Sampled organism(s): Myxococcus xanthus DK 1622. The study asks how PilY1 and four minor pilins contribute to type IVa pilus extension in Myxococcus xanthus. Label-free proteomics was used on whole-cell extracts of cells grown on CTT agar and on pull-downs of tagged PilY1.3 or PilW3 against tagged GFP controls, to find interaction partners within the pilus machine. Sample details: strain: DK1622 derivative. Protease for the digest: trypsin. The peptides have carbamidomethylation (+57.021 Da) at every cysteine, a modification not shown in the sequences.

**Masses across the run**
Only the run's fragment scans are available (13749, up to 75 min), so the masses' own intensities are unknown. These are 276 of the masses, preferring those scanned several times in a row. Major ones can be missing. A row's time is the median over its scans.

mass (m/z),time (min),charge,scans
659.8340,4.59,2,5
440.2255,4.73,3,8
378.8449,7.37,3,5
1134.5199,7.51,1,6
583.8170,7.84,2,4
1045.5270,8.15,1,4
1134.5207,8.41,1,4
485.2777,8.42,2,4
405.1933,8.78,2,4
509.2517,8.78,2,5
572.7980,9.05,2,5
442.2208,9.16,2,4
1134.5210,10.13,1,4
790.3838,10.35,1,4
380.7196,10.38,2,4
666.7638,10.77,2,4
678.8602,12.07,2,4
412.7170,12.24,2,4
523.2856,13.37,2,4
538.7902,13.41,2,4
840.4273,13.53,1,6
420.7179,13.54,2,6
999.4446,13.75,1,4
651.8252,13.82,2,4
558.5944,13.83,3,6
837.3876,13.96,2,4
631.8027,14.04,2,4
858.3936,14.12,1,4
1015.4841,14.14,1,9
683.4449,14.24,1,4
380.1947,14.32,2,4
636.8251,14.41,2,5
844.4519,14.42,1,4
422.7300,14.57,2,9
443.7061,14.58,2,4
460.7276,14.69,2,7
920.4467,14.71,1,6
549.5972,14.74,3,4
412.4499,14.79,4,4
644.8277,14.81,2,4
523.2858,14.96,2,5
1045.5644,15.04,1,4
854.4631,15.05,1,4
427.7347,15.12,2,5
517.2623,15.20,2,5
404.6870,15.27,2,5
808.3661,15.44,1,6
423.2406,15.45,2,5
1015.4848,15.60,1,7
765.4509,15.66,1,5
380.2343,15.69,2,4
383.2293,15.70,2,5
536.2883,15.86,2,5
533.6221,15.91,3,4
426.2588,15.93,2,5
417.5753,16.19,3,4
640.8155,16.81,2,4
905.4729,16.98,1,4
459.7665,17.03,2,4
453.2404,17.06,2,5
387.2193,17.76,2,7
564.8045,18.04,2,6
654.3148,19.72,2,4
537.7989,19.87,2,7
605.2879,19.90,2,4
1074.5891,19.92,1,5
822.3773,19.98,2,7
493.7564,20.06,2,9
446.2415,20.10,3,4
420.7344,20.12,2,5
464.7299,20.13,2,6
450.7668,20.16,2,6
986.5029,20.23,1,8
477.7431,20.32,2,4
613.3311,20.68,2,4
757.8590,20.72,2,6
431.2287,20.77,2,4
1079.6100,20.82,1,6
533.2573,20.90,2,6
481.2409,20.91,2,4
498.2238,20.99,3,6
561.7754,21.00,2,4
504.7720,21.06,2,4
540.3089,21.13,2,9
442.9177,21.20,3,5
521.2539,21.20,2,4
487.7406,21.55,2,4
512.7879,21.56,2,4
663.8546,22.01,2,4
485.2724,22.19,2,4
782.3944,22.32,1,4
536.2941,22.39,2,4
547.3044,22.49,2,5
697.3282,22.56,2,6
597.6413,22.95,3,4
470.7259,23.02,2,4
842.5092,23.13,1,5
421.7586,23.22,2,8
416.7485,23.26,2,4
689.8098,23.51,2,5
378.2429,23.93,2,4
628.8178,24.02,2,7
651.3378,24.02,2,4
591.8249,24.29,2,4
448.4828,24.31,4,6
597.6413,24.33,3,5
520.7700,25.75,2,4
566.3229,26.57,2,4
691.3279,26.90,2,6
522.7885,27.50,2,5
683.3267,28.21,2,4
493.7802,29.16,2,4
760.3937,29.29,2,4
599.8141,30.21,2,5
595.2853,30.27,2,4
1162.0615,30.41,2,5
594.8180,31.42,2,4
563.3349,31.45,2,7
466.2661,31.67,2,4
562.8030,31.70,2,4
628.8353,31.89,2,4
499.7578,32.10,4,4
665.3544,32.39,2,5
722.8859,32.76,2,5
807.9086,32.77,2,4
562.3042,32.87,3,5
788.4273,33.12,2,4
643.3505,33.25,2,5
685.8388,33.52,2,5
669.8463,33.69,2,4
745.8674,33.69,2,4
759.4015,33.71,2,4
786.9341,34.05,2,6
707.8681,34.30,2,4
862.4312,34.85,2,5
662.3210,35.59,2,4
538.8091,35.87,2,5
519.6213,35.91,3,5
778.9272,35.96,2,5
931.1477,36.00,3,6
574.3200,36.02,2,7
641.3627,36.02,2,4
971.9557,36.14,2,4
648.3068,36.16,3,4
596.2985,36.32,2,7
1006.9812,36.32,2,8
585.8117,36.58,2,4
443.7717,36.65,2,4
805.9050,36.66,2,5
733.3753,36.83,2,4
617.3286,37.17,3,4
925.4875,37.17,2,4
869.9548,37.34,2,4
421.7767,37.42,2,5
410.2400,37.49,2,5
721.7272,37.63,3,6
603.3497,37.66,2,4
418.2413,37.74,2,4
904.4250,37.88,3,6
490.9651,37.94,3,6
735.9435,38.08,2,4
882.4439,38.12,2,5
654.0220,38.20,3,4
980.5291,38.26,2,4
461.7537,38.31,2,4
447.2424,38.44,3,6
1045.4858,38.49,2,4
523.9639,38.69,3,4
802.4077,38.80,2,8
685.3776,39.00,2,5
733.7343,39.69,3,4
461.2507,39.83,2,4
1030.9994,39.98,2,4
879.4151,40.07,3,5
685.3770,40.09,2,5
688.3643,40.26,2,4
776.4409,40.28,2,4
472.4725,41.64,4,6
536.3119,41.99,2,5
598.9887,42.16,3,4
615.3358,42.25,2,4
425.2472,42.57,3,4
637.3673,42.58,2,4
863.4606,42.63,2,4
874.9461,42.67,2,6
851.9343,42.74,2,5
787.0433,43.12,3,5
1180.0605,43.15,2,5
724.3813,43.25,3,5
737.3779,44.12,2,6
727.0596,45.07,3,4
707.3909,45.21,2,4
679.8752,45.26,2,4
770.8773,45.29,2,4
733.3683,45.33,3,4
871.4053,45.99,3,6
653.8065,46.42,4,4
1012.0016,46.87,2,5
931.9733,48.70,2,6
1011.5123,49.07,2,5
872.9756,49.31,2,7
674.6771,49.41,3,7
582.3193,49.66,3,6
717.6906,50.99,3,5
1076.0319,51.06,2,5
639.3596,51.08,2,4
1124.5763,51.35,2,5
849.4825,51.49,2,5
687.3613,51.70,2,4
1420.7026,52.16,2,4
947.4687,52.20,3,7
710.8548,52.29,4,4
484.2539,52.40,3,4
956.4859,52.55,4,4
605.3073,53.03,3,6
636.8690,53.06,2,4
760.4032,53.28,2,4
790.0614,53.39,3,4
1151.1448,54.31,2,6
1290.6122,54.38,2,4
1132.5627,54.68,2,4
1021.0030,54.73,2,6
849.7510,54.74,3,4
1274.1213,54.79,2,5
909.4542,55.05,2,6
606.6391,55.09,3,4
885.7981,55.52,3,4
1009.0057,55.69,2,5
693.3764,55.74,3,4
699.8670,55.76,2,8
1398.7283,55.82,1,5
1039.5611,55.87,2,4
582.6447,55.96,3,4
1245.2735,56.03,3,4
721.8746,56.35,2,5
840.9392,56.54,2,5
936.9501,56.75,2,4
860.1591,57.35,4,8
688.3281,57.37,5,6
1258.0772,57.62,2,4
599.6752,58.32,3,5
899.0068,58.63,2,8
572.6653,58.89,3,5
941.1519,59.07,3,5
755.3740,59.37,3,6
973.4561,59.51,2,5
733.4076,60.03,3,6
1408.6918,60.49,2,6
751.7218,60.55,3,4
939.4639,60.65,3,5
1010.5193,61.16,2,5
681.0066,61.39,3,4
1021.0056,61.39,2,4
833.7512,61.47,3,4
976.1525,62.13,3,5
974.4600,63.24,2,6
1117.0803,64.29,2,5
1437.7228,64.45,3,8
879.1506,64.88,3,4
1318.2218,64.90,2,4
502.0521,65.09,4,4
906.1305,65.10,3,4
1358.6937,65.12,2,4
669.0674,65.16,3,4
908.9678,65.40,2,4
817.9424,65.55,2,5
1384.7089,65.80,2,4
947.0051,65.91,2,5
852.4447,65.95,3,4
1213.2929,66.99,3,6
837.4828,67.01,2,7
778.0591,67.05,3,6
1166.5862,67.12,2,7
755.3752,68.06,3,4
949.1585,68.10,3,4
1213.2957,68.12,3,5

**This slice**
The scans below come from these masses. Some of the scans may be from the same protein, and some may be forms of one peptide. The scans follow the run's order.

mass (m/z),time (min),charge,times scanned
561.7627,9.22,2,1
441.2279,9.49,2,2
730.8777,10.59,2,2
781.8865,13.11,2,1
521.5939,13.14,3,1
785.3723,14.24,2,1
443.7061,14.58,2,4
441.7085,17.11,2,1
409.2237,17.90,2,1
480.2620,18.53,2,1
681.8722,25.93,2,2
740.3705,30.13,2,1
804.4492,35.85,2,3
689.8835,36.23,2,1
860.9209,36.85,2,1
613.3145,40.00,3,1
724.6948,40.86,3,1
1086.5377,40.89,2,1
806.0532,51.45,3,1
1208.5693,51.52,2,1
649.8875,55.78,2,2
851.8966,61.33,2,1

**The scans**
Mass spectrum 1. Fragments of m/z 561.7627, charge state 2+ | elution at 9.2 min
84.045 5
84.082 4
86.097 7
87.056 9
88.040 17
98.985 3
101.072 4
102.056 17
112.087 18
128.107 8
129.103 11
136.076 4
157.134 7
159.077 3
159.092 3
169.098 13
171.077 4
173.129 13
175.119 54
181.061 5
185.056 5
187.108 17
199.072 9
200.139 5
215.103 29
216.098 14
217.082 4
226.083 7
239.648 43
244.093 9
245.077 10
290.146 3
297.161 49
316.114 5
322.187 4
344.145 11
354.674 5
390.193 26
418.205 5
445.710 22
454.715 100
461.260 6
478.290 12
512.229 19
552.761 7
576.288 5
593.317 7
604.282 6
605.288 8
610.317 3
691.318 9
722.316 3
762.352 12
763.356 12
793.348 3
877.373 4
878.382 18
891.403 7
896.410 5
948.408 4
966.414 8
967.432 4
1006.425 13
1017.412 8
Rank 1: VDEADDFRR, confident
Source protein: Outer membrane protein beta-barrel domain-containing protein (MXAN_4686, Q1D3C1)
Peak identities: 84.045 imm. E-H2O; 88.040 imm. D; 102.056 imm. E; 112.087 imm. R-NH3; 175.119 y1; 187.108 a2; 215.103 b2; 217.082 internal DE-CO; 245.077 internal DE; 297.161 y4 2+; 316.114 internal DEA; 344.145 b3; 354.674 y5 2+; 390.193 y6 2+; 445.710 y7-H2O 2+; 454.715 y7 2+; 461.260 y3-NH3; 478.290 y3; 512.229 y8 2+; 552.761 parent-H2O 2+; 576.288 y4-NH3; 593.317 y4; 691.318 y5-NH3; 762.352 y6-NH3; 891.403 y7-NH3; 948.408 b8; 1006.425 y8-NH3

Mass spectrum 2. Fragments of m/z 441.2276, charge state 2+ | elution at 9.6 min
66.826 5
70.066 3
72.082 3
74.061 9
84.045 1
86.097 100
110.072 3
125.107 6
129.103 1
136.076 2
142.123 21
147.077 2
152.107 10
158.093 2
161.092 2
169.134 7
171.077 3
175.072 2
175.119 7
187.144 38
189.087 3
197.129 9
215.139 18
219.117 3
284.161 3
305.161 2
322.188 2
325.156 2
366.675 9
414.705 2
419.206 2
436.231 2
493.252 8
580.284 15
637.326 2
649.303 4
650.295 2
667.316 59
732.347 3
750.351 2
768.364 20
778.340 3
Rank 1: LTSSGNFR, confident
Source protein: Outer membrane protein beta-barrel domain-containing protein (MXAN_4686, Q1D3C1)
Peak identities: 74.061 imm. T; 86.097 imm. L/I; 147.077 internal SS-CO; 158.093 y1-NH3; 161.092 internal TS-CO; 171.077 internal TS-H2O; 175.072 internal SS; 175.119 y1; 187.144 a2; 189.087 internal TS; 197.129 b2-H2O; 215.139 b2; 284.161 b3-H2O; 305.161 y2-NH3; 322.188 y2; 325.156 y6-H2O 2+; 419.206 y3-NH3; 436.231 y3; 493.252 y4; 580.284 y5; 649.303 y6-H2O; 650.295 y6-NH3; 667.316 y6; 750.351 y7-H2O; 768.364 y7

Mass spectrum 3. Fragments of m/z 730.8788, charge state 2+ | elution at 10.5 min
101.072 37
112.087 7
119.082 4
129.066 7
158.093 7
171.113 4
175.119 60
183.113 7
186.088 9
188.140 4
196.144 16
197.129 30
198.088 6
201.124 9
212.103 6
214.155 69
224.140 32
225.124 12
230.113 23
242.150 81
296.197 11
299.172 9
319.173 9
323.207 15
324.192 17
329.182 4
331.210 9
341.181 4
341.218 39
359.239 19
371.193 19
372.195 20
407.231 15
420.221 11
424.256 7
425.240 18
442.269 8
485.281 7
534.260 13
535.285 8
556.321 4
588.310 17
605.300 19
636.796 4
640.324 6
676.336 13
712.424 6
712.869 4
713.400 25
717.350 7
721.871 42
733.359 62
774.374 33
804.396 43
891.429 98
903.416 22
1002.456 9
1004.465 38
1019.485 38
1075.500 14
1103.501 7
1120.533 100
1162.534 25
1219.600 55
Rank 1: QLVTQSAGAANTSGR, confident
Source protein: Lipoprotein (MXAN_0662, Q1DEJ3)
Peak identities: 101.072 a1; 112.087 imm. R-NH3; 129.066 internal AG; 158.093 y1-NH3; 175.119 y1; 183.113 internal VT-H2O; 186.088 internal AN; 201.124 internal VT; 212.103 internal TQ-H2O; 214.155 a2; 224.140 b2-H2O; 225.124 b2-NH3; 230.113 internal TQ; 242.150 b2; 319.173 y3; 323.207 b3-H2O; 324.192 b3-NH3; 329.182 internal VTQ; 341.218 b3; 420.221 y4; 424.256 b4-H2O; 425.240 b4-NH3; 442.269 b4; 534.260 y5; 605.300 y6; 640.324 b6-NH3; 676.336 y7; 721.871 parent-H2O 2+; 733.359 y8; 804.396 y9; 891.429 y10; 1002.456 y11-NH3; 1019.485 y11; 1103.501 y12-NH3; 1120.533 y12; 1219.600 y13

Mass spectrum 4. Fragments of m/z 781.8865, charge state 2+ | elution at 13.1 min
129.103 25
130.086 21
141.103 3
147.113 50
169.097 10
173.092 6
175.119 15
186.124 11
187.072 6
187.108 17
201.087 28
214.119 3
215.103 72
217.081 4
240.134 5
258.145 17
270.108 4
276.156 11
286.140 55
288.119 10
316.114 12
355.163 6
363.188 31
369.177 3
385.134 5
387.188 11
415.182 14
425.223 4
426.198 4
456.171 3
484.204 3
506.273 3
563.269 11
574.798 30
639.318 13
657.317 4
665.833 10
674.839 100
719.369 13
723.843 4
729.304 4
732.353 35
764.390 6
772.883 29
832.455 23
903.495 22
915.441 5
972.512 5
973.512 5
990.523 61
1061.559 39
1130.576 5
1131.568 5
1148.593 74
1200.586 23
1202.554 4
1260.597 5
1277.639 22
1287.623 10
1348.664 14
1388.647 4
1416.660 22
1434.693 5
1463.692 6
Rank 1: VDAESASALRAESEK, confident
Source protein: Lipoprotein (MXAN_0662, Q1DEJ3)
Peak identities: 129.103 y1-H2O; 130.086 y1-NH3; 147.113 y1; 173.092 internal AE-CO; 187.072 internal DA; 187.108 a2; 201.087 internal AE; 215.103 b2; 217.081 internal ES; 258.145 a3; 270.108 internal AES-H2O; 276.156 y2; 286.140 b3; 288.119 internal AES; 316.114 internal DAE; 363.188 y3; 387.188 a4; 415.182 b4; 484.204 b5-H2O; 563.269 y5; 574.798 y11 2+; 639.318 y12 2+; 665.833 y13-H2O 2+; 674.839 y13 2+; 719.369 y6; 723.843 y14-NH3 2+; 732.353 y14 2+; 772.883 parent-H2O 2+; 832.455 y7; 903.495 y8; 972.512 y9-H2O; 973.512 y9-H2O 13C; 990.523 y9; 1061.559 y10; 1130.576 y11-H2O; 1131.568 y11-NH3; 1148.593 y11; 1200.586 b12; 1260.597 y12-NH3; 1277.639 y12; 1287.623 b13; 1348.664 y13; 1416.660 b14; 1463.692 y14

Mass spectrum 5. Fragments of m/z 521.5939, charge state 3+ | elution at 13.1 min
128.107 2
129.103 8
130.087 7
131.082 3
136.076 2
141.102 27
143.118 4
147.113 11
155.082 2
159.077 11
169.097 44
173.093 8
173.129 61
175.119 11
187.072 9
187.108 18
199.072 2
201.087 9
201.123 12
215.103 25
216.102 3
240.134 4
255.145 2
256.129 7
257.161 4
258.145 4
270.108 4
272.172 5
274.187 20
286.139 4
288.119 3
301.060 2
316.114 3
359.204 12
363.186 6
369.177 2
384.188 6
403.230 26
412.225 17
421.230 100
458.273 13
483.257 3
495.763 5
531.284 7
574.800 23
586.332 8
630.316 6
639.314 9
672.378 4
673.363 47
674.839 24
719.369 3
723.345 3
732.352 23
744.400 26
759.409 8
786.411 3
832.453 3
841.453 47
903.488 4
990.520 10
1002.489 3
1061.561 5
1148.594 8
The same neutral mass as scan 4, at another charge and at about the same time. Recurring here: that scan's y8, y9, y10, y11, y11 2+, y12 2+, y13 2+ and y14 2+.
Rank 1: VDAESASALRAESEK, confident
Source protein: Lipoprotein (MXAN_0662, Q1DEJ3)
Peak identities: 129.103 y1-H2O; 130.087 y1-NH3; 147.113 y1; 173.093 y3-H2O 2+; 187.108 a2; 215.103 b2; 258.145 a3; 270.108 internal AES-H2O; 286.139 b3; 288.119 internal AES; 316.114 internal DAE; 363.186 y3; 495.763 y9 2+; 531.284 y10 2+; 574.800 y11 2+; 630.316 y12-H2O 2+; 639.314 y12 2+; 674.839 y13 2+; 719.369 y6; 723.345 y14-H2O 2+; 732.352 y14 2+; 832.453 y7; 903.488 y8; 990.520 y9; 1061.561 y10; 1148.594 y11

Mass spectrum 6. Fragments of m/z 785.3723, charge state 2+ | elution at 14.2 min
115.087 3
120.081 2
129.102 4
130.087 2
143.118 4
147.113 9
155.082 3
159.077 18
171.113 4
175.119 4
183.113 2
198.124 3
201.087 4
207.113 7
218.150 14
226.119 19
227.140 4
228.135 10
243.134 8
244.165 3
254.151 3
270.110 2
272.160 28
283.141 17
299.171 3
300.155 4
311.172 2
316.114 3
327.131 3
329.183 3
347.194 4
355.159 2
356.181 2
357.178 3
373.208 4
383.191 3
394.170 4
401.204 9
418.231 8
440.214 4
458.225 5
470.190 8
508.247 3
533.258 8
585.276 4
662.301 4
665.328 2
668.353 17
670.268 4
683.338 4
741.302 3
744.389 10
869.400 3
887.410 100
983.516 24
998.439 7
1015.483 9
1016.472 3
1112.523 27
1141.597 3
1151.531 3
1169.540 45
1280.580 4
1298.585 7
Rank 1: TGLEGPQPQEDAEAK, confident
Source protein: Glutamine synthetase (glnA, Q1DDV0)
Peak identities: 129.102 y1-H2O; 130.087 y1-NH3; 143.118 internal GL-CO; 147.113 y1; 155.082 internal GP; 159.077 b2; 171.113 internal GL; 198.124 internal PQ-CO; 201.087 internal AE; 218.150 y2; 226.119 internal PQ; 243.134 internal LE; 244.165 a3; 254.151 b3-H2O; 272.160 b3; 283.141 internal GPQ; 300.155 internal GLE; 316.114 internal EDA; 329.183 y3-H2O; 347.194 y3; 355.159 internal PQE; 357.178 internal GLEG; 373.208 a4; 383.191 b4-H2O; 401.204 b4; 418.231 y4; 440.214 b5-H2O; 458.225 b5; 470.190 internal PQED; 533.258 y5; 585.276 y11 2+; 662.301 y6; 665.328 b7-H2O; 670.268 internal PQEDAE; 683.338 b7; 869.400 y8-H2O; 887.410 y8; 998.439 y9-NH3; 1112.523 y10; 1151.531 y11-H2O; 1169.540 y11; 1280.580 y12-H2O; 1298.585 y12
Apparently also in the isolation window: GAVAEGTPAAPATAAGEK (2+, m/z 784.90): 228.135 b3; 299.171 b4; 744.389 y8; 983.516 y11

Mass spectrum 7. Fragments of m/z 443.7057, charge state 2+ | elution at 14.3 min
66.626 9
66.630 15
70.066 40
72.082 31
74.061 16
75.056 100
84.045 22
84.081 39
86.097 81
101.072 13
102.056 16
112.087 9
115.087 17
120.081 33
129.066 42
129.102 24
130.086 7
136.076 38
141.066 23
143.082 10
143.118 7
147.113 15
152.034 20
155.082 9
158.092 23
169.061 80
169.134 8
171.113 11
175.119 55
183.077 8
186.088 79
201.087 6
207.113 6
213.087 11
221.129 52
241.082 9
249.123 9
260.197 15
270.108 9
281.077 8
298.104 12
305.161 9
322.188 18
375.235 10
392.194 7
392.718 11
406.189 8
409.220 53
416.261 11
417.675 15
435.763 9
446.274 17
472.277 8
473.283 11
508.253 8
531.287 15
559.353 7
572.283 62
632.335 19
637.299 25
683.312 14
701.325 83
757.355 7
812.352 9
Rank 1: GQEYSFR, confident
Source protein: Lipoprotein (MXAN_1063, Q1DDE9)
Peak identities: 84.045 imm. E-H2O; 101.072 imm. Q; 102.056 imm. E; 112.087 imm. R-NH3; 120.081 imm. F; 136.076 imm. Y; 158.092 a2; 169.061 b2-NH3; 175.119 y1; 186.088 b2; 298.104 b3-NH3; 305.161 y2-NH3; 322.188 y2; 392.194 y3-NH3; 406.189 y6-H2O 2+; 409.220 y3; 572.283 y4; 683.312 y5-H2O; 701.325 y5; 812.352 y6-NH3

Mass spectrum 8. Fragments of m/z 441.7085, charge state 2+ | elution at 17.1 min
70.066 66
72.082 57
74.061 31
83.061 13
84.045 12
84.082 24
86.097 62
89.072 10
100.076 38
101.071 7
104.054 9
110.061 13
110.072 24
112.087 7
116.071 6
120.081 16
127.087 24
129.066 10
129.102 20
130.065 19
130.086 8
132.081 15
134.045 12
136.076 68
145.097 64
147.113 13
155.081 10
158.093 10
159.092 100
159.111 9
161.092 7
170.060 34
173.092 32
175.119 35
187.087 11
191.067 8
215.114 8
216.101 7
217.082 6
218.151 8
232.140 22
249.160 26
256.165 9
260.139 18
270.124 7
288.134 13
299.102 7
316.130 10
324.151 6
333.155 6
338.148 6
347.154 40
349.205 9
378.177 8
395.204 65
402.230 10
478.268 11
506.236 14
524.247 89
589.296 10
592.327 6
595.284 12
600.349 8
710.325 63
Rank 1: ATWEYGR, confident
Source protein: Outer membrane protein beta-barrel domain-containing protein (MXAN_4686, Q1D3C1)
Peak identities: 74.061 imm. T; 84.045 imm. E-H2O; 112.087 imm. R-NH3; 136.076 imm. Y; 145.097 a2; 155.081 b2-H2O; 158.093 y1-NH3; 159.092 imm. W; 173.092 b2; 175.119 y1; 215.114 y2-NH3; 232.140 y2; 260.139 internal TW-CO; 270.124 internal TW-H2O; 288.134 internal TW; 316.130 internal WE; 347.154 y5-NH3 2+; 378.177 y3-NH3; 395.204 y3; 506.236 y4-H2O; 524.247 y4; 710.325 y5

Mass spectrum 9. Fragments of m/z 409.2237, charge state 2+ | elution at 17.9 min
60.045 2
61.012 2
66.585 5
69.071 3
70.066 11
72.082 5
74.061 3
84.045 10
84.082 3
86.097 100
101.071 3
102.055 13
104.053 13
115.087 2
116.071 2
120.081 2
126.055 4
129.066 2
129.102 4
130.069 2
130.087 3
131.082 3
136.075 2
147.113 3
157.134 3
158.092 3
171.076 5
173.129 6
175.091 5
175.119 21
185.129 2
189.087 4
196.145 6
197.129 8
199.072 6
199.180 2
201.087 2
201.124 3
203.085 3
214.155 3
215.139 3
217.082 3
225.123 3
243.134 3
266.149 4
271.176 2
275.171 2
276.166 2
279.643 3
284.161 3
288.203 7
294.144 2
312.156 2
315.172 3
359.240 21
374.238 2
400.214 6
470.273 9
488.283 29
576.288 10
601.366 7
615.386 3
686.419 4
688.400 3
Rank 1: ESIEALR, tentative; ESLEAIR, tentative
Mass alone cannot separate the I and L versions.
Source protein: Myo-inositol-1-phosphate synthase (MXAN_0452, Q1DF51)
Peak identities, assuming the first: 60.045 imm. S; 84.045 imm. E-H2O; 86.097 imm. L/I; 102.055 a1; 157.134 internal AL-CO; 158.092 y1-NH3; 173.129 internal SI-CO; 175.119 y1; 185.129 internal AL; 189.087 a2; 199.072 b2-H2O; 201.087 internal EA; 201.124 internal SI; 215.139 internal IE-CO; 217.082 b2; 225.123 internal IE-H2O; 243.134 internal IE; 271.176 y2-NH3; 288.203 y2; 312.156 b3-H2O; 359.240 y3; 470.273 y4-H2O; 488.283 y4; 601.366 y5; 688.400 y6

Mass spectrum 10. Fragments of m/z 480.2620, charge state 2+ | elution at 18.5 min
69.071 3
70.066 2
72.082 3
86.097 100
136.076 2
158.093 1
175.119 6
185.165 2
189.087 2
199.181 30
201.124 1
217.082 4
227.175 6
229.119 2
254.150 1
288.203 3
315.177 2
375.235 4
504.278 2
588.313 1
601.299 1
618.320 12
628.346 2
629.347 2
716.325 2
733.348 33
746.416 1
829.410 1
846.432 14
Rank 1: ILDNESLR, confident
Source protein: Outer membrane protein beta-barrel domain-containing protein (MXAN_4686, Q1D3C1)
Peak identities: 86.097 imm. L/I; 158.093 y1-NH3; 175.119 y1; 189.087 internal ES-CO; 199.181 a2; 201.124 internal SL; 217.082 internal ES; 227.175 b2; 229.119 internal LD; 288.203 y2; 375.235 y3; 504.278 y4; 601.299 y5-NH3; 618.320 y5; 716.325 y6-NH3; 733.348 y6; 829.410 y7-NH3; 846.432 y7

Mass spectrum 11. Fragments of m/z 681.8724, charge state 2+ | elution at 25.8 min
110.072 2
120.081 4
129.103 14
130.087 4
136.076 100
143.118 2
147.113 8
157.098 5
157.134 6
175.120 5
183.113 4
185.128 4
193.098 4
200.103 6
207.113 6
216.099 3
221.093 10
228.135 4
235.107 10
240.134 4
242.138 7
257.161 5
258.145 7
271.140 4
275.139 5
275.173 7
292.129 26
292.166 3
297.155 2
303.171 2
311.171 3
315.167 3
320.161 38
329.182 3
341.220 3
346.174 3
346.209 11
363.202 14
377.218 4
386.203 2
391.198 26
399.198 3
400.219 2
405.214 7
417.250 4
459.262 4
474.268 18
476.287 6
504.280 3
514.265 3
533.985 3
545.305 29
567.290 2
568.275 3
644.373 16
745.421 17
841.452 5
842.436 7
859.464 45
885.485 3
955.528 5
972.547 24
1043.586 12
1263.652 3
Rank 1: VGYAINTVAGAAQK, confident
Source protein: Outer membrane beta-barrel domain-containing protein (MXAN_2540, Q1D9B4)
Peak identities: 129.103 a2; 130.087 y1-NH3; 136.076 imm. Y; 147.113 y1; 157.098 b2; 157.134 internal AI-CO; 185.128 internal AI; 193.098 internal GY-CO; 200.103 internal AQ; 207.113 internal YA-CO; 216.099 internal NT; 221.093 internal GY; 228.135 internal IN; 235.107 internal YA; 257.161 y2-H2O; 258.145 y2-NH3; 271.140 internal AAQ; 275.173 y2; 292.129 internal GYA; 292.166 a3; 297.155 internal NTV-H2O; 315.167 internal NTV; 320.161 b3; 329.182 y3-NH3; 346.209 y3; 363.202 a4; 386.203 internal NTVA; 391.198 b4; 400.219 y4-NH3; 405.214 internal GYAI; 417.250 y4; 474.268 y5; 476.287 a5; 504.280 b5; 545.305 y6; 644.373 y7; 745.421 y8; 841.452 y9-H2O; 842.436 y9-NH3; 859.464 y9; 955.528 y10-NH3; 972.547 y10; 1043.586 y11

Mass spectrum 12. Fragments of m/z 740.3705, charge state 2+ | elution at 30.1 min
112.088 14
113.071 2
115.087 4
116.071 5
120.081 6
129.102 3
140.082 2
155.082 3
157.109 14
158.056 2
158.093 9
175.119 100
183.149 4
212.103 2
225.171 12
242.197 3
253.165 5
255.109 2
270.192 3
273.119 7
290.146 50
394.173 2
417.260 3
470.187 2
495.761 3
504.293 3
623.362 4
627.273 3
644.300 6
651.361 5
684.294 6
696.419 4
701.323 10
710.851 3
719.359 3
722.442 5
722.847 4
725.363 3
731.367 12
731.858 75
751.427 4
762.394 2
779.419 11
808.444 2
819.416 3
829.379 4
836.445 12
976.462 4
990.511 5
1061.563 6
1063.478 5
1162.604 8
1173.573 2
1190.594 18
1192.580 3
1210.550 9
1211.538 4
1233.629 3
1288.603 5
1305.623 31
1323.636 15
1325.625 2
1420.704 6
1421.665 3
Rank 1: RLFSFQGPGAEDR, confident
Source protein: Lipoprotein (MXAN_1063, Q1DDE9)
Peak identities: 112.088 imm. R-NH3; 120.081 imm. F; 155.082 internal GP; 157.109 y1-H2O; 158.093 y1-NH3; 175.119 y1; 212.103 internal GPG; 242.197 a2; 253.165 b2-NH3; 270.192 b2; 273.119 y2-NH3; 290.146 y2; 417.260 b3; 470.187 internal PGAED; 495.761 b9 2+; 504.293 b4; 627.273 y6-NH3; 644.300 y6; 651.361 b5; 684.294 y7-NH3; 701.323 y7; 731.367 parent-H2O 2+; 731.858 parent-NH3 2+; 751.427 a6; 762.394 b6-NH3; 779.419 b6; 808.444 a7; 819.416 b7-NH3; 829.379 y8; 836.445 b7; 990.511 b9; 1063.478 y10; 1162.604 a11; 1173.573 b11-NH3; 1190.594 b11; 1210.550 y11; 1288.603 b12-NH3; 1305.623 b12; 1323.636 y12

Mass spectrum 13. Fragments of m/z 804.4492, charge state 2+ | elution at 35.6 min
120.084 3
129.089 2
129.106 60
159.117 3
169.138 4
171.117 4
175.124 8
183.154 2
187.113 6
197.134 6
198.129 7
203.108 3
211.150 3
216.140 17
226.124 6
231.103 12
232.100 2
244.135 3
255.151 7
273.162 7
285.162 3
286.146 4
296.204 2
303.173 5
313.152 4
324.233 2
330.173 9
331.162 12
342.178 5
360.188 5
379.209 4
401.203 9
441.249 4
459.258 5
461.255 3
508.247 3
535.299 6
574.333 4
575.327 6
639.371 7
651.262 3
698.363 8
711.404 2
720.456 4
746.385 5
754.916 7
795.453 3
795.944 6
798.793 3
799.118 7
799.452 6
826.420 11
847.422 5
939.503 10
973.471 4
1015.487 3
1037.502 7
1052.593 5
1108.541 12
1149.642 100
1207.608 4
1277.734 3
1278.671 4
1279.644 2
Rank 1: VSGSKPLLQYGVGFR, confident
Source protein: Outer membrane protein beta-barrel domain-containing protein (MXAN_4686, Q1D3C1)
Peak identities: 313.152 b4-H2O; 331.162 b4; 360.188 internal SGSK; 379.209 y3; 441.249 b5-H2O; 459.258 b5; 461.255 y4-NH3; 535.299 y5; 575.327 y10 2+; 639.371 y11 2+; 698.363 y6; 711.404 y13 2+; 754.916 y14 2+; 795.453 parent-H2O 2+; 795.944 parent-NH3 2+; 826.420 y7; 939.503 y8; 1052.593 y9; 1149.642 y10; 1277.734 y11

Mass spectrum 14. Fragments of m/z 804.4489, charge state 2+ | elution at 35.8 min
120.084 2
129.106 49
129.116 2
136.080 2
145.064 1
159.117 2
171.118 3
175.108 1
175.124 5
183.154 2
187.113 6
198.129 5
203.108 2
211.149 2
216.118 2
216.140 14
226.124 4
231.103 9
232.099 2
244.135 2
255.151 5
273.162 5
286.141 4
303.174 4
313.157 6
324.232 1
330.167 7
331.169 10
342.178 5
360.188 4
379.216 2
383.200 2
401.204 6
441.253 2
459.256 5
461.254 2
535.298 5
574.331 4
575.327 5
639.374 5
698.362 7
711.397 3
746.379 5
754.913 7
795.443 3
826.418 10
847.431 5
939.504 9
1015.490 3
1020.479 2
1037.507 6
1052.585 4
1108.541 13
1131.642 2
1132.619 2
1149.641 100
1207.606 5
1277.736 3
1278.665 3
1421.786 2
The same precursor as scan 13 and at about the same time. The peaks in common include that scan's y8, y9, y10, y10 2+, y11, y11 2+, y13 2+ and y14 2+.
Rank 1: VSGSKPLLQYGVGFR, confident
Source protein: Outer membrane protein beta-barrel domain-containing protein (MXAN_4686, Q1D3C1)
Peak identities: 360.188 internal SGSK; 459.256 b5; 461.254 y4-NH3; 535.298 y5; 575.327 y10 2+; 639.374 y11 2+; 698.362 y6; 711.397 y13 2+; 754.913 y14 2+; 795.443 parent-H2O 2+; 826.418 y7; 939.504 y8; 1052.585 y9; 1132.619 y10-NH3; 1149.641 y10; 1277.736 y11; 1421.786 y13

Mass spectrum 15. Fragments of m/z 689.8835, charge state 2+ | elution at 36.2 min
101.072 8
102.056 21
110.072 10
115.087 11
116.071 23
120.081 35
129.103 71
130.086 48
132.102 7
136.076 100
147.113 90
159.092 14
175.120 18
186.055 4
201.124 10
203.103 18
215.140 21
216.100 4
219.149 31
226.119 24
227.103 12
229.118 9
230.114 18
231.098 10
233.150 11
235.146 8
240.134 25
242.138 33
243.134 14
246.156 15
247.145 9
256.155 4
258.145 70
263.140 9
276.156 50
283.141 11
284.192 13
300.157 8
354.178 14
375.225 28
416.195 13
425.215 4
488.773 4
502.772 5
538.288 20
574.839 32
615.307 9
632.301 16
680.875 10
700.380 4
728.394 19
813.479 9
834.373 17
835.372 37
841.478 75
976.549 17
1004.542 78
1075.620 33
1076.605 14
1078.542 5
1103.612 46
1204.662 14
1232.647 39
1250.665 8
Rank 1: TELRDLIYVEK, confident
Source protein: Outer membrane beta-barrel domain-containing protein (MXAN_2540, Q1D9B4)
Peak identities: 102.056 imm. E; 129.103 y1-H2O; 130.086 y1-NH3; 136.076 imm. Y; 147.113 y1; 201.124 internal DL-CO; 203.103 a2; 215.140 internal EL-CO; 229.118 internal DL; 231.098 b2; 235.146 internal YV-CO; 243.134 internal EL; 258.145 y2-H2O; 263.140 internal YV; 276.156 y2; 375.225 y3; 502.772 b8 2+; 538.288 y4; 574.839 y9 2+; 615.307 b5; 680.875 parent-H2O 2+; 728.394 b6; 813.479 a7; 841.478 b7; 976.549 a8; 1004.542 b8; 1075.620 a9; 1103.612 b9; 1204.662 a10; 1232.647 b10

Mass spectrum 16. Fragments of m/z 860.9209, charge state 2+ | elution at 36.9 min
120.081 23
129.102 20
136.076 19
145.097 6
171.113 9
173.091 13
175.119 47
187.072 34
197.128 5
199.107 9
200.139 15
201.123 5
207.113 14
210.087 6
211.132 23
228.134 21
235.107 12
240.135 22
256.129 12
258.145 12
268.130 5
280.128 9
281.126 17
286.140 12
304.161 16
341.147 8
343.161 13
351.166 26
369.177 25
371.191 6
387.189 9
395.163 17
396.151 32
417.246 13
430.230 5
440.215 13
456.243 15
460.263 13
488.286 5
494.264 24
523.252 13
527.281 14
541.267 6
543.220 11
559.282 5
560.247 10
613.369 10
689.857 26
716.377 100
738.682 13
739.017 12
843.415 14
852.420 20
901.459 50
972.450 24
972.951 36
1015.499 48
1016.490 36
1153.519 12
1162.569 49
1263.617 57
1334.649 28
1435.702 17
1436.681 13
Rank 1: EGVTATFNGQPMALER, confident
Source protein: Lipoprotein (MXAN_1063, Q1DDE9)
Peak identities: 120.081 imm. F; 145.097 internal TA-CO; 173.091 internal TA; 175.119 y1; 187.072 b2; 201.123 internal VT; 258.145 a3; 268.130 b3-H2O; 286.140 b3; 304.161 y2; 369.177 b4-H2O; 387.189 b4; 417.246 y3; 440.215 b5-H2O; 488.286 y4; 541.267 b6-H2O; 716.377 y6; 901.459 y8; 1015.499 y9; 1162.569 y10; 1263.617 y11; 1334.649 y12; 1435.702 y13

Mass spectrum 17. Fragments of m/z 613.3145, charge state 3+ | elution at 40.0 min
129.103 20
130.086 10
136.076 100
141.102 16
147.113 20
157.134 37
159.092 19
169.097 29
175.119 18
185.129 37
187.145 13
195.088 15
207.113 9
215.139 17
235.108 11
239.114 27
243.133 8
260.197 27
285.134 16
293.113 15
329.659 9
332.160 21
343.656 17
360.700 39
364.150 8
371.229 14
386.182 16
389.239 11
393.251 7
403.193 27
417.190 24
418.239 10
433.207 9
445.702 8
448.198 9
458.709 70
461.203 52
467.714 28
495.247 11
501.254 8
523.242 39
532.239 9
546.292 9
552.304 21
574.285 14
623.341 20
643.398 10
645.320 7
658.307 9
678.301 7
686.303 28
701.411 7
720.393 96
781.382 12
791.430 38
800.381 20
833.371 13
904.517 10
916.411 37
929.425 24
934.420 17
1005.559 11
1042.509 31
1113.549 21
Rank 1: THFHYFTIAPAYELK, confident
Source protein: Outer membrane protein beta-barrel domain-containing protein (MXAN_4686, Q1D3C1)
Peak identities: 129.103 y1-H2O; 130.086 y1-NH3; 136.076 imm. Y; 141.102 internal AP-CO; 147.113 y1; 169.097 internal AP; 187.145 internal TI-CO; 207.113 internal AY-CO; 215.139 internal TI; 235.108 internal AY; 239.114 b2; 243.133 internal EL; 260.197 y2; 285.134 internal HF; 293.113 internal YE; 332.160 internal PAY; 343.656 b5 2+; 360.700 y6 2+; 364.150 internal AYE; 371.229 y3-H2O; 386.182 b3; 389.239 y3; 417.190 b6 2+; 448.198 internal FHY; 458.709 b7-H2O 2+; 461.203 internal PAYE; 467.714 b7 2+; 495.247 a4; 523.242 b4; 552.304 y4; 574.285 internal PAYEL; 623.341 y5; 658.307 a5; 686.303 b5; 720.393 y6; 791.430 y7; 833.371 b6; 904.517 y8; 916.411 b7-H2O; 934.420 b7; 1005.559 y9
Apparently also in the isolation window: IALEDEYFVK (2+, m/z 613.82): 185.129 b2; 393.251 y3; 800.381 y6; 929.425 y7; 1042.509 y8; 1113.549 y9

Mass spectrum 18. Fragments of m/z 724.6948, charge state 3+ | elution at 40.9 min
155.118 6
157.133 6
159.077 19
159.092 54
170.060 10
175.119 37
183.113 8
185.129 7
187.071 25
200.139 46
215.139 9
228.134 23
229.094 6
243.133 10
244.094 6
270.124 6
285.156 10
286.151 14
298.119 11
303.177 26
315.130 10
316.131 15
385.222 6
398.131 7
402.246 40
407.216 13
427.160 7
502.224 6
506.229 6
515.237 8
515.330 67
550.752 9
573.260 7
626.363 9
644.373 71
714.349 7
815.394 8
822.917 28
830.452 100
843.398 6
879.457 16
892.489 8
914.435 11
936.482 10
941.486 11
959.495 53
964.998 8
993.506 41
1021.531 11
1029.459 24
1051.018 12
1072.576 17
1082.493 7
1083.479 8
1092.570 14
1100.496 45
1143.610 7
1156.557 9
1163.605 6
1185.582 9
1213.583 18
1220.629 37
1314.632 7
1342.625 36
Rank 1: ADGGNITRDEALEWELVQR, confident
Source protein: Lipoprotein (MXAN_0662, Q1DEJ3)
Peak identities: 157.133 internal AL-CO; 159.077 a2; 159.092 imm. W; 175.119 y1; 185.129 internal AL; 187.071 b2; 200.139 internal NI-CO; 215.139 internal IT; 228.134 internal NI; 229.094 internal GGN; 243.133 internal LE; 244.094 b3; 285.156 internal GNI; 286.151 y2-NH3; 298.119 internal EW-H2O; 303.177 y2; 316.131 internal EW; 385.222 y3-NH3; 398.131 b5-NH3; 402.246 y3; 407.216 y6-NH3 2+; 502.224 internal TRDE; 506.229 b10-H2O 2+; 515.237 b10 2+; 515.330 y4; 550.752 b11 2+; 626.363 y5-H2O; 644.373 y5; 822.917 y13 2+; 830.452 y6; 879.457 y14 2+; 936.482 y15 2+; 941.486 y7-H2O; 959.495 y7; 964.998 y16 2+; 993.506 y17 2+; 1029.459 b10; 1051.018 y18 2+; 1072.576 y8; 1082.493 b11-H2O; 1083.479 b11-NH3; 1100.496 b11; 1143.610 y9; 1185.582 a12; 1213.583 b12; 1314.632 a13; 1342.625 b13

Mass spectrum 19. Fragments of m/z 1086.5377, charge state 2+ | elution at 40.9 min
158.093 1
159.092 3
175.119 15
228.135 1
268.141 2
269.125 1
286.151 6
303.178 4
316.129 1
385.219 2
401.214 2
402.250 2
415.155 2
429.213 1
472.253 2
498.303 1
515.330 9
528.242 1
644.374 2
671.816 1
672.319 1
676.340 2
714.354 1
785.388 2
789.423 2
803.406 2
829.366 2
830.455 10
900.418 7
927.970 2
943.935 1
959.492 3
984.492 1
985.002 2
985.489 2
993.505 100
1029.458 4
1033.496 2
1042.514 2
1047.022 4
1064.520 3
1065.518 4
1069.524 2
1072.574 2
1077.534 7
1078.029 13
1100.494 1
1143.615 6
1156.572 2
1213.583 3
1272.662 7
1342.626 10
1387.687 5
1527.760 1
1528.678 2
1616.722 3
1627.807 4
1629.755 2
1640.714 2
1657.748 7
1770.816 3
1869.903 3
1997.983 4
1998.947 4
The same neutral mass as scan 18, at another charge and at about the same time. Shared peaks include that scan's y3, y4, y5, y6, y7, y8, y9 and y17 2+.
Rank 1: ADGGNITRDEALEWELVQR, confident
Source protein: Lipoprotein (MXAN_0662, Q1DEJ3)
Peak identities: 158.093 y1-NH3; 159.092 imm. W; 175.119 y1; 228.135 internal NI; 286.151 y2-NH3; 303.178 y2; 316.129 internal EW; 385.219 y3-NH3; 402.250 y3; 415.155 b5; 429.213 internal LEW; 498.303 y4-NH3; 515.330 y4; 528.242 b6; 644.374 y5; 671.816 b13 2+; 672.319 b13 2+ 13C; 785.388 b8; 829.366 b15 2+; 830.455 y6; 900.418 b9; 927.970 y15-NH3 2+; 959.492 y7; 984.492 y17-H2O 2+; 985.002 y17-NH3 2+; 993.505 y17 2+; 1029.458 b10; 1042.514 y18-NH3 2+; 1072.574 y8; 1077.534 parent-H2O 2+; 1078.029 parent-NH3 2+; 1100.494 b11; 1143.615 y9; 1213.583 b12; 1272.662 y10; 1342.626 b13; 1387.687 y11; 1627.807 y13-NH3; 1629.755 a15; 1640.714 b15-NH3; 1657.748 b15; 1770.816 b16; 1869.903 b17

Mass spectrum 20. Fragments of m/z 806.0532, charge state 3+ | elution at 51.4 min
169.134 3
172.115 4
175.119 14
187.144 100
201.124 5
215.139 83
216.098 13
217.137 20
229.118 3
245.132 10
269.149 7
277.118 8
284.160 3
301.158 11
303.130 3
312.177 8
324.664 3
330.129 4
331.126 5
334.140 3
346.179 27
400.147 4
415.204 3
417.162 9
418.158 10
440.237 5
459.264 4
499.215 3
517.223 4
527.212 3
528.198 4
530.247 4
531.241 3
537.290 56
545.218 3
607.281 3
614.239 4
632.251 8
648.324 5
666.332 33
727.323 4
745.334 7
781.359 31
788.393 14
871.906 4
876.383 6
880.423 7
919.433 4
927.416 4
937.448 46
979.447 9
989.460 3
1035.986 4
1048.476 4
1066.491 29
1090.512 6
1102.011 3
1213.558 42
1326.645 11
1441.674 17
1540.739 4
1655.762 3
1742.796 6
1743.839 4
Rank 1: TLMLSQSDVDIFEGVDEPGAHR, confident
Source protein: Lipoprotein (MXAN_1063, Q1DDE9)
Peak identities: 175.119 y1; 187.144 a2; 201.124 internal LS; 215.139 b2; 216.098 internal SQ; 217.137 internal LM-CO; 229.118 internal DI; 245.132 internal LM; 269.149 y5 2+; 277.118 internal FE; 303.130 internal SQS; 312.177 y2; 324.664 y6-H2O 2+; 330.129 internal DVD; 331.126 internal QSD; 334.140 internal FEG; 346.179 b3; 417.162 internal SDVD; 418.158 internal SQSD; 440.237 y4; 459.264 b4; 537.290 y5; 607.281 y11 2+; 648.324 y6-H2O; 666.332 y6; 781.359 y7; 871.906 y16 2+; 880.423 y8; 919.433 y9-H2O; 927.416 y17-NH3 2+; 937.448 y9; 979.447 y18 2+; 1035.986 y19 2+; 1048.476 y10-H2O; 1066.491 y10; 1090.512 b10; 1213.558 y11; 1326.645 y12; 1441.674 y13; 1540.739 y14; 1655.762 y15; 1742.796 y16

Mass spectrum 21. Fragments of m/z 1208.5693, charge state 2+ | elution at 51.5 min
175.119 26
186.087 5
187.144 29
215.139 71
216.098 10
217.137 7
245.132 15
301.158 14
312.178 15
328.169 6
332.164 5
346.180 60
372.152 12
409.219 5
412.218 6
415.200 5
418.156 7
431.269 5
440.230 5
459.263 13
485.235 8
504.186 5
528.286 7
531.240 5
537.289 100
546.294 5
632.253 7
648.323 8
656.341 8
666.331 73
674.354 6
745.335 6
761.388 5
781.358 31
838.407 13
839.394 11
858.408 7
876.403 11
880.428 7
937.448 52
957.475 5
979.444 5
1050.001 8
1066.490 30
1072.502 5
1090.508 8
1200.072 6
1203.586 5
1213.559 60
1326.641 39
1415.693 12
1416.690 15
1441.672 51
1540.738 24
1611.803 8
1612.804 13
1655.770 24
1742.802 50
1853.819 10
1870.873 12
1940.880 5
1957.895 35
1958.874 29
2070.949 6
Same neutral mass as scan 20, at another charge and at about the same time. The peaks in common include scan 20's y10, y11, y12, y13, y14, y15, y16 and y18 2+.
Rank 1: TLMLSQSDVDIFEGVDEPGAHR, fairly confident
Source protein: Lipoprotein (MXAN_1063, Q1DDE9)
Peak identities: 175.119 y1; 187.144 a2; 215.139 b2; 216.098 internal SQ; 217.137 internal LM-CO; 245.132 internal LM; 312.178 y2; 328.169 b3-H2O; 332.164 internal MLS; 346.180 b3; 418.156 internal SQSD; 431.269 a4; 459.263 b4; 528.286 b5-H2O; 537.289 y5; 546.294 b5; 648.323 y6-H2O; 656.341 b6-H2O; 666.331 y6; 674.354 b6; 761.388 b7; 781.358 y7; 858.408 b8-H2O; 880.428 y8; 937.448 y9; 957.475 b9-H2O; 979.444 y18 2+; 1066.490 y10; 1072.502 b10-H2O; 1090.508 b10; 1200.072 parent-NH3 2+; 1203.586 b11; 1213.559 y11; 1326.641 y12; 1441.672 y13; 1540.738 y14; 1655.770 y15; 1742.802 y16; 1853.819 y17-NH3; 1957.895 y18

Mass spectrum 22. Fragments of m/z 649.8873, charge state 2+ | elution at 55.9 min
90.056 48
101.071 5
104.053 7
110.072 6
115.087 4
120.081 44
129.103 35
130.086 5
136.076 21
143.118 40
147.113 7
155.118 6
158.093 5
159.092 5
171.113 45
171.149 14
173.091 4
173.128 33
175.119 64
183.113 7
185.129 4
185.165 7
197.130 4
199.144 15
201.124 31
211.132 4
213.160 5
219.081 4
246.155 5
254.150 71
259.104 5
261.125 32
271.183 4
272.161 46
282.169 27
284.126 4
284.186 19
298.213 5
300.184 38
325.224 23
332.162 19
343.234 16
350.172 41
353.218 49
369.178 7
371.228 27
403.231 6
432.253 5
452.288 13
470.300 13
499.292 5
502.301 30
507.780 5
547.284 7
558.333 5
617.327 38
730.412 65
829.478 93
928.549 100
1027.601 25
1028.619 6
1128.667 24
Rank 1: VATVVVLDVLDR, confident
Source protein: Mechanosensitive ion channel family protein (MXAN_5687, Q1D0J8)
Peak identities: 143.118 a2; 158.093 y1-NH3; 171.113 b2; 171.149 internal VV-CO; 173.091 internal AT; 173.128 internal TV-CO; 175.119 y1; 183.113 internal TV-H2O; 185.165 internal VL-CO; 199.144 internal VV; 201.124 internal TV; 213.160 internal VL; 254.150 b3-H2O; 272.161 b3; 298.213 internal VVV; 343.234 a4; 353.218 b4-H2O; 371.228 b4; 403.231 y3; 452.288 b5-H2O; 470.300 b5; 502.301 y4; 617.327 y5; 730.412 y6; 829.478 y7; 928.549 y8; 1128.667 y10

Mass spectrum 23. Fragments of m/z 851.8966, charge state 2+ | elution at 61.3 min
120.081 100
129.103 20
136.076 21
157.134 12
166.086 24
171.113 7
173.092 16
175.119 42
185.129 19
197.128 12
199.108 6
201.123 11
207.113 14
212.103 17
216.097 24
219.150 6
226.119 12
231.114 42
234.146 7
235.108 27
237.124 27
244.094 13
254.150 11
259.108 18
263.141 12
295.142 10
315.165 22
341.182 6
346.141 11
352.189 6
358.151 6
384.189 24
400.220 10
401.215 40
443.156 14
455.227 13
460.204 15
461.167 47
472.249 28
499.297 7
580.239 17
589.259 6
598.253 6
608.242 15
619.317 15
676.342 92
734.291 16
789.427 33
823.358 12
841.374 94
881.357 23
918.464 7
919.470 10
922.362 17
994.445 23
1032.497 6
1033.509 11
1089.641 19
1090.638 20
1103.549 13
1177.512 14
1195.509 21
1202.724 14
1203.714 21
Rank 1: GYHNDFFLGGSLGTAF, fairly confident
Source protein: Outer membrane protein beta-barrel domain-containing protein (MXAN_4686, Q1D3C1)
Peak identities: 120.081 imm. F; 136.076 imm. Y; 166.086 y1; 237.124 y2; 315.165 internal LGGS; 358.151 b3; 589.259 b11-H2O 2+; 734.291 b6; 881.357 b7; 994.445 b8; 1177.512 b11-H2O; 1195.509 b11

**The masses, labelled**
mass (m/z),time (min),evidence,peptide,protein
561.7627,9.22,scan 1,VDEADDFRR,Outer membrane protein beta-barrel domain-containing protein (Q1D3C1)
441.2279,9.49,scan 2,LTSSGNFR,Outer membrane protein beta-barrel domain-containing protein (Q1D3C1)
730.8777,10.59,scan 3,QLVTQSAGAANTSGR,Lipoprotein (Q1DEJ3)
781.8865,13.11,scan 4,VDAESASALRAESEK,Lipoprotein (Q1DEJ3)
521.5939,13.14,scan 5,VDAESASALRAESEK,Lipoprotein (Q1DEJ3)
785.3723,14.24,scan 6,TGLEGPQPQEDAEAK,glnA
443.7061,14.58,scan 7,GQEYSFR,Lipoprotein (Q1DDE9)
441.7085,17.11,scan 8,ATWEYGR,Outer membrane protein beta-barrel domain-containing protein (Q1D3C1)
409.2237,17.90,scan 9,ESIEALR (I or L uncertain),Myo-inositol-1-phosphate synthase (Q1DF51)
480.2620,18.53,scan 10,ILDNESLR,Outer membrane protein beta-barrel domain-containing protein (Q1D3C1)
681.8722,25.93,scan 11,VGYAINTVAGAAQK,Outer membrane beta-barrel domain-containing protein (Q1D9B4)
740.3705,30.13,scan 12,RLFSFQGPGAEDR,Lipoprotein (Q1DDE9)
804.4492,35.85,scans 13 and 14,VSGSKPLLQYGVGFR,Outer membrane protein beta-barrel domain-containing protein (Q1D3C1)
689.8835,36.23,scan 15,TELRDLIYVEK,Outer membrane beta-barrel domain-containing protein (Q1D9B4)
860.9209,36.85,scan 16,EGVTATFNGQPMALER,Lipoprotein (Q1DDE9)
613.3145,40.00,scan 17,THFHYFTIAPAYELK,Outer membrane protein beta-barrel domain-containing protein (Q1D3C1)
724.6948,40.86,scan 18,ADGGNITRDEALEWELVQR,Lipoprotein (Q1DEJ3)
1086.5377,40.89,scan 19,ADGGNITRDEALEWELVQR,Lipoprotein (Q1DEJ3)
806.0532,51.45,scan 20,TLMLSQSDVDIFEGVDEPGAHR,Lipoprotein (Q1DDE9)
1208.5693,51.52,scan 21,TLMLSQSDVDIFEGVDEPGAHR,Lipoprotein (Q1DDE9)
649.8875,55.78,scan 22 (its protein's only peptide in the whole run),VATVVVLDVLDR,Mechanosensitive ion channel family protein (Q1D0J8) (rests on one peptide)
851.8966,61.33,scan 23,GYHNDFFLGGSLGTAF,Outer membrane protein beta-barrel domain-containing protein (Q1D3C1)

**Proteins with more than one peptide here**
- Scans 1, 2, 8, 10, 13, 14, 17 and 23: 7 peptides of Outer membrane protein beta-barrel domain-containing protein (MXAN_4686, Q1D3C1). These scans cover residues 73-81, 136-150, 175-189, 221-235, 240-247 and 260-275 of its 275 residues.
- Scans 3, 4, 5, 18 and 19: 3 peptides of Lipoprotein (MXAN_0662, Q1DEJ3). These scans cover residues 114-128 and 139-172 of its 174 residues.
- Scans 7, 12, 16, 20 and 21: 4 peptides of Lipoprotein (MXAN_1063, Q1DDE9). These scans cover residues 53-74, 93-108, 164-176 and 180-186 of its 270 residues.
- Scans 11 and 15: 2 peptides of Outer membrane beta-barrel domain-containing protein (MXAN_2540, Q1D9B4). These scans cover residues 99-112 and 219-229 of its 256 residues.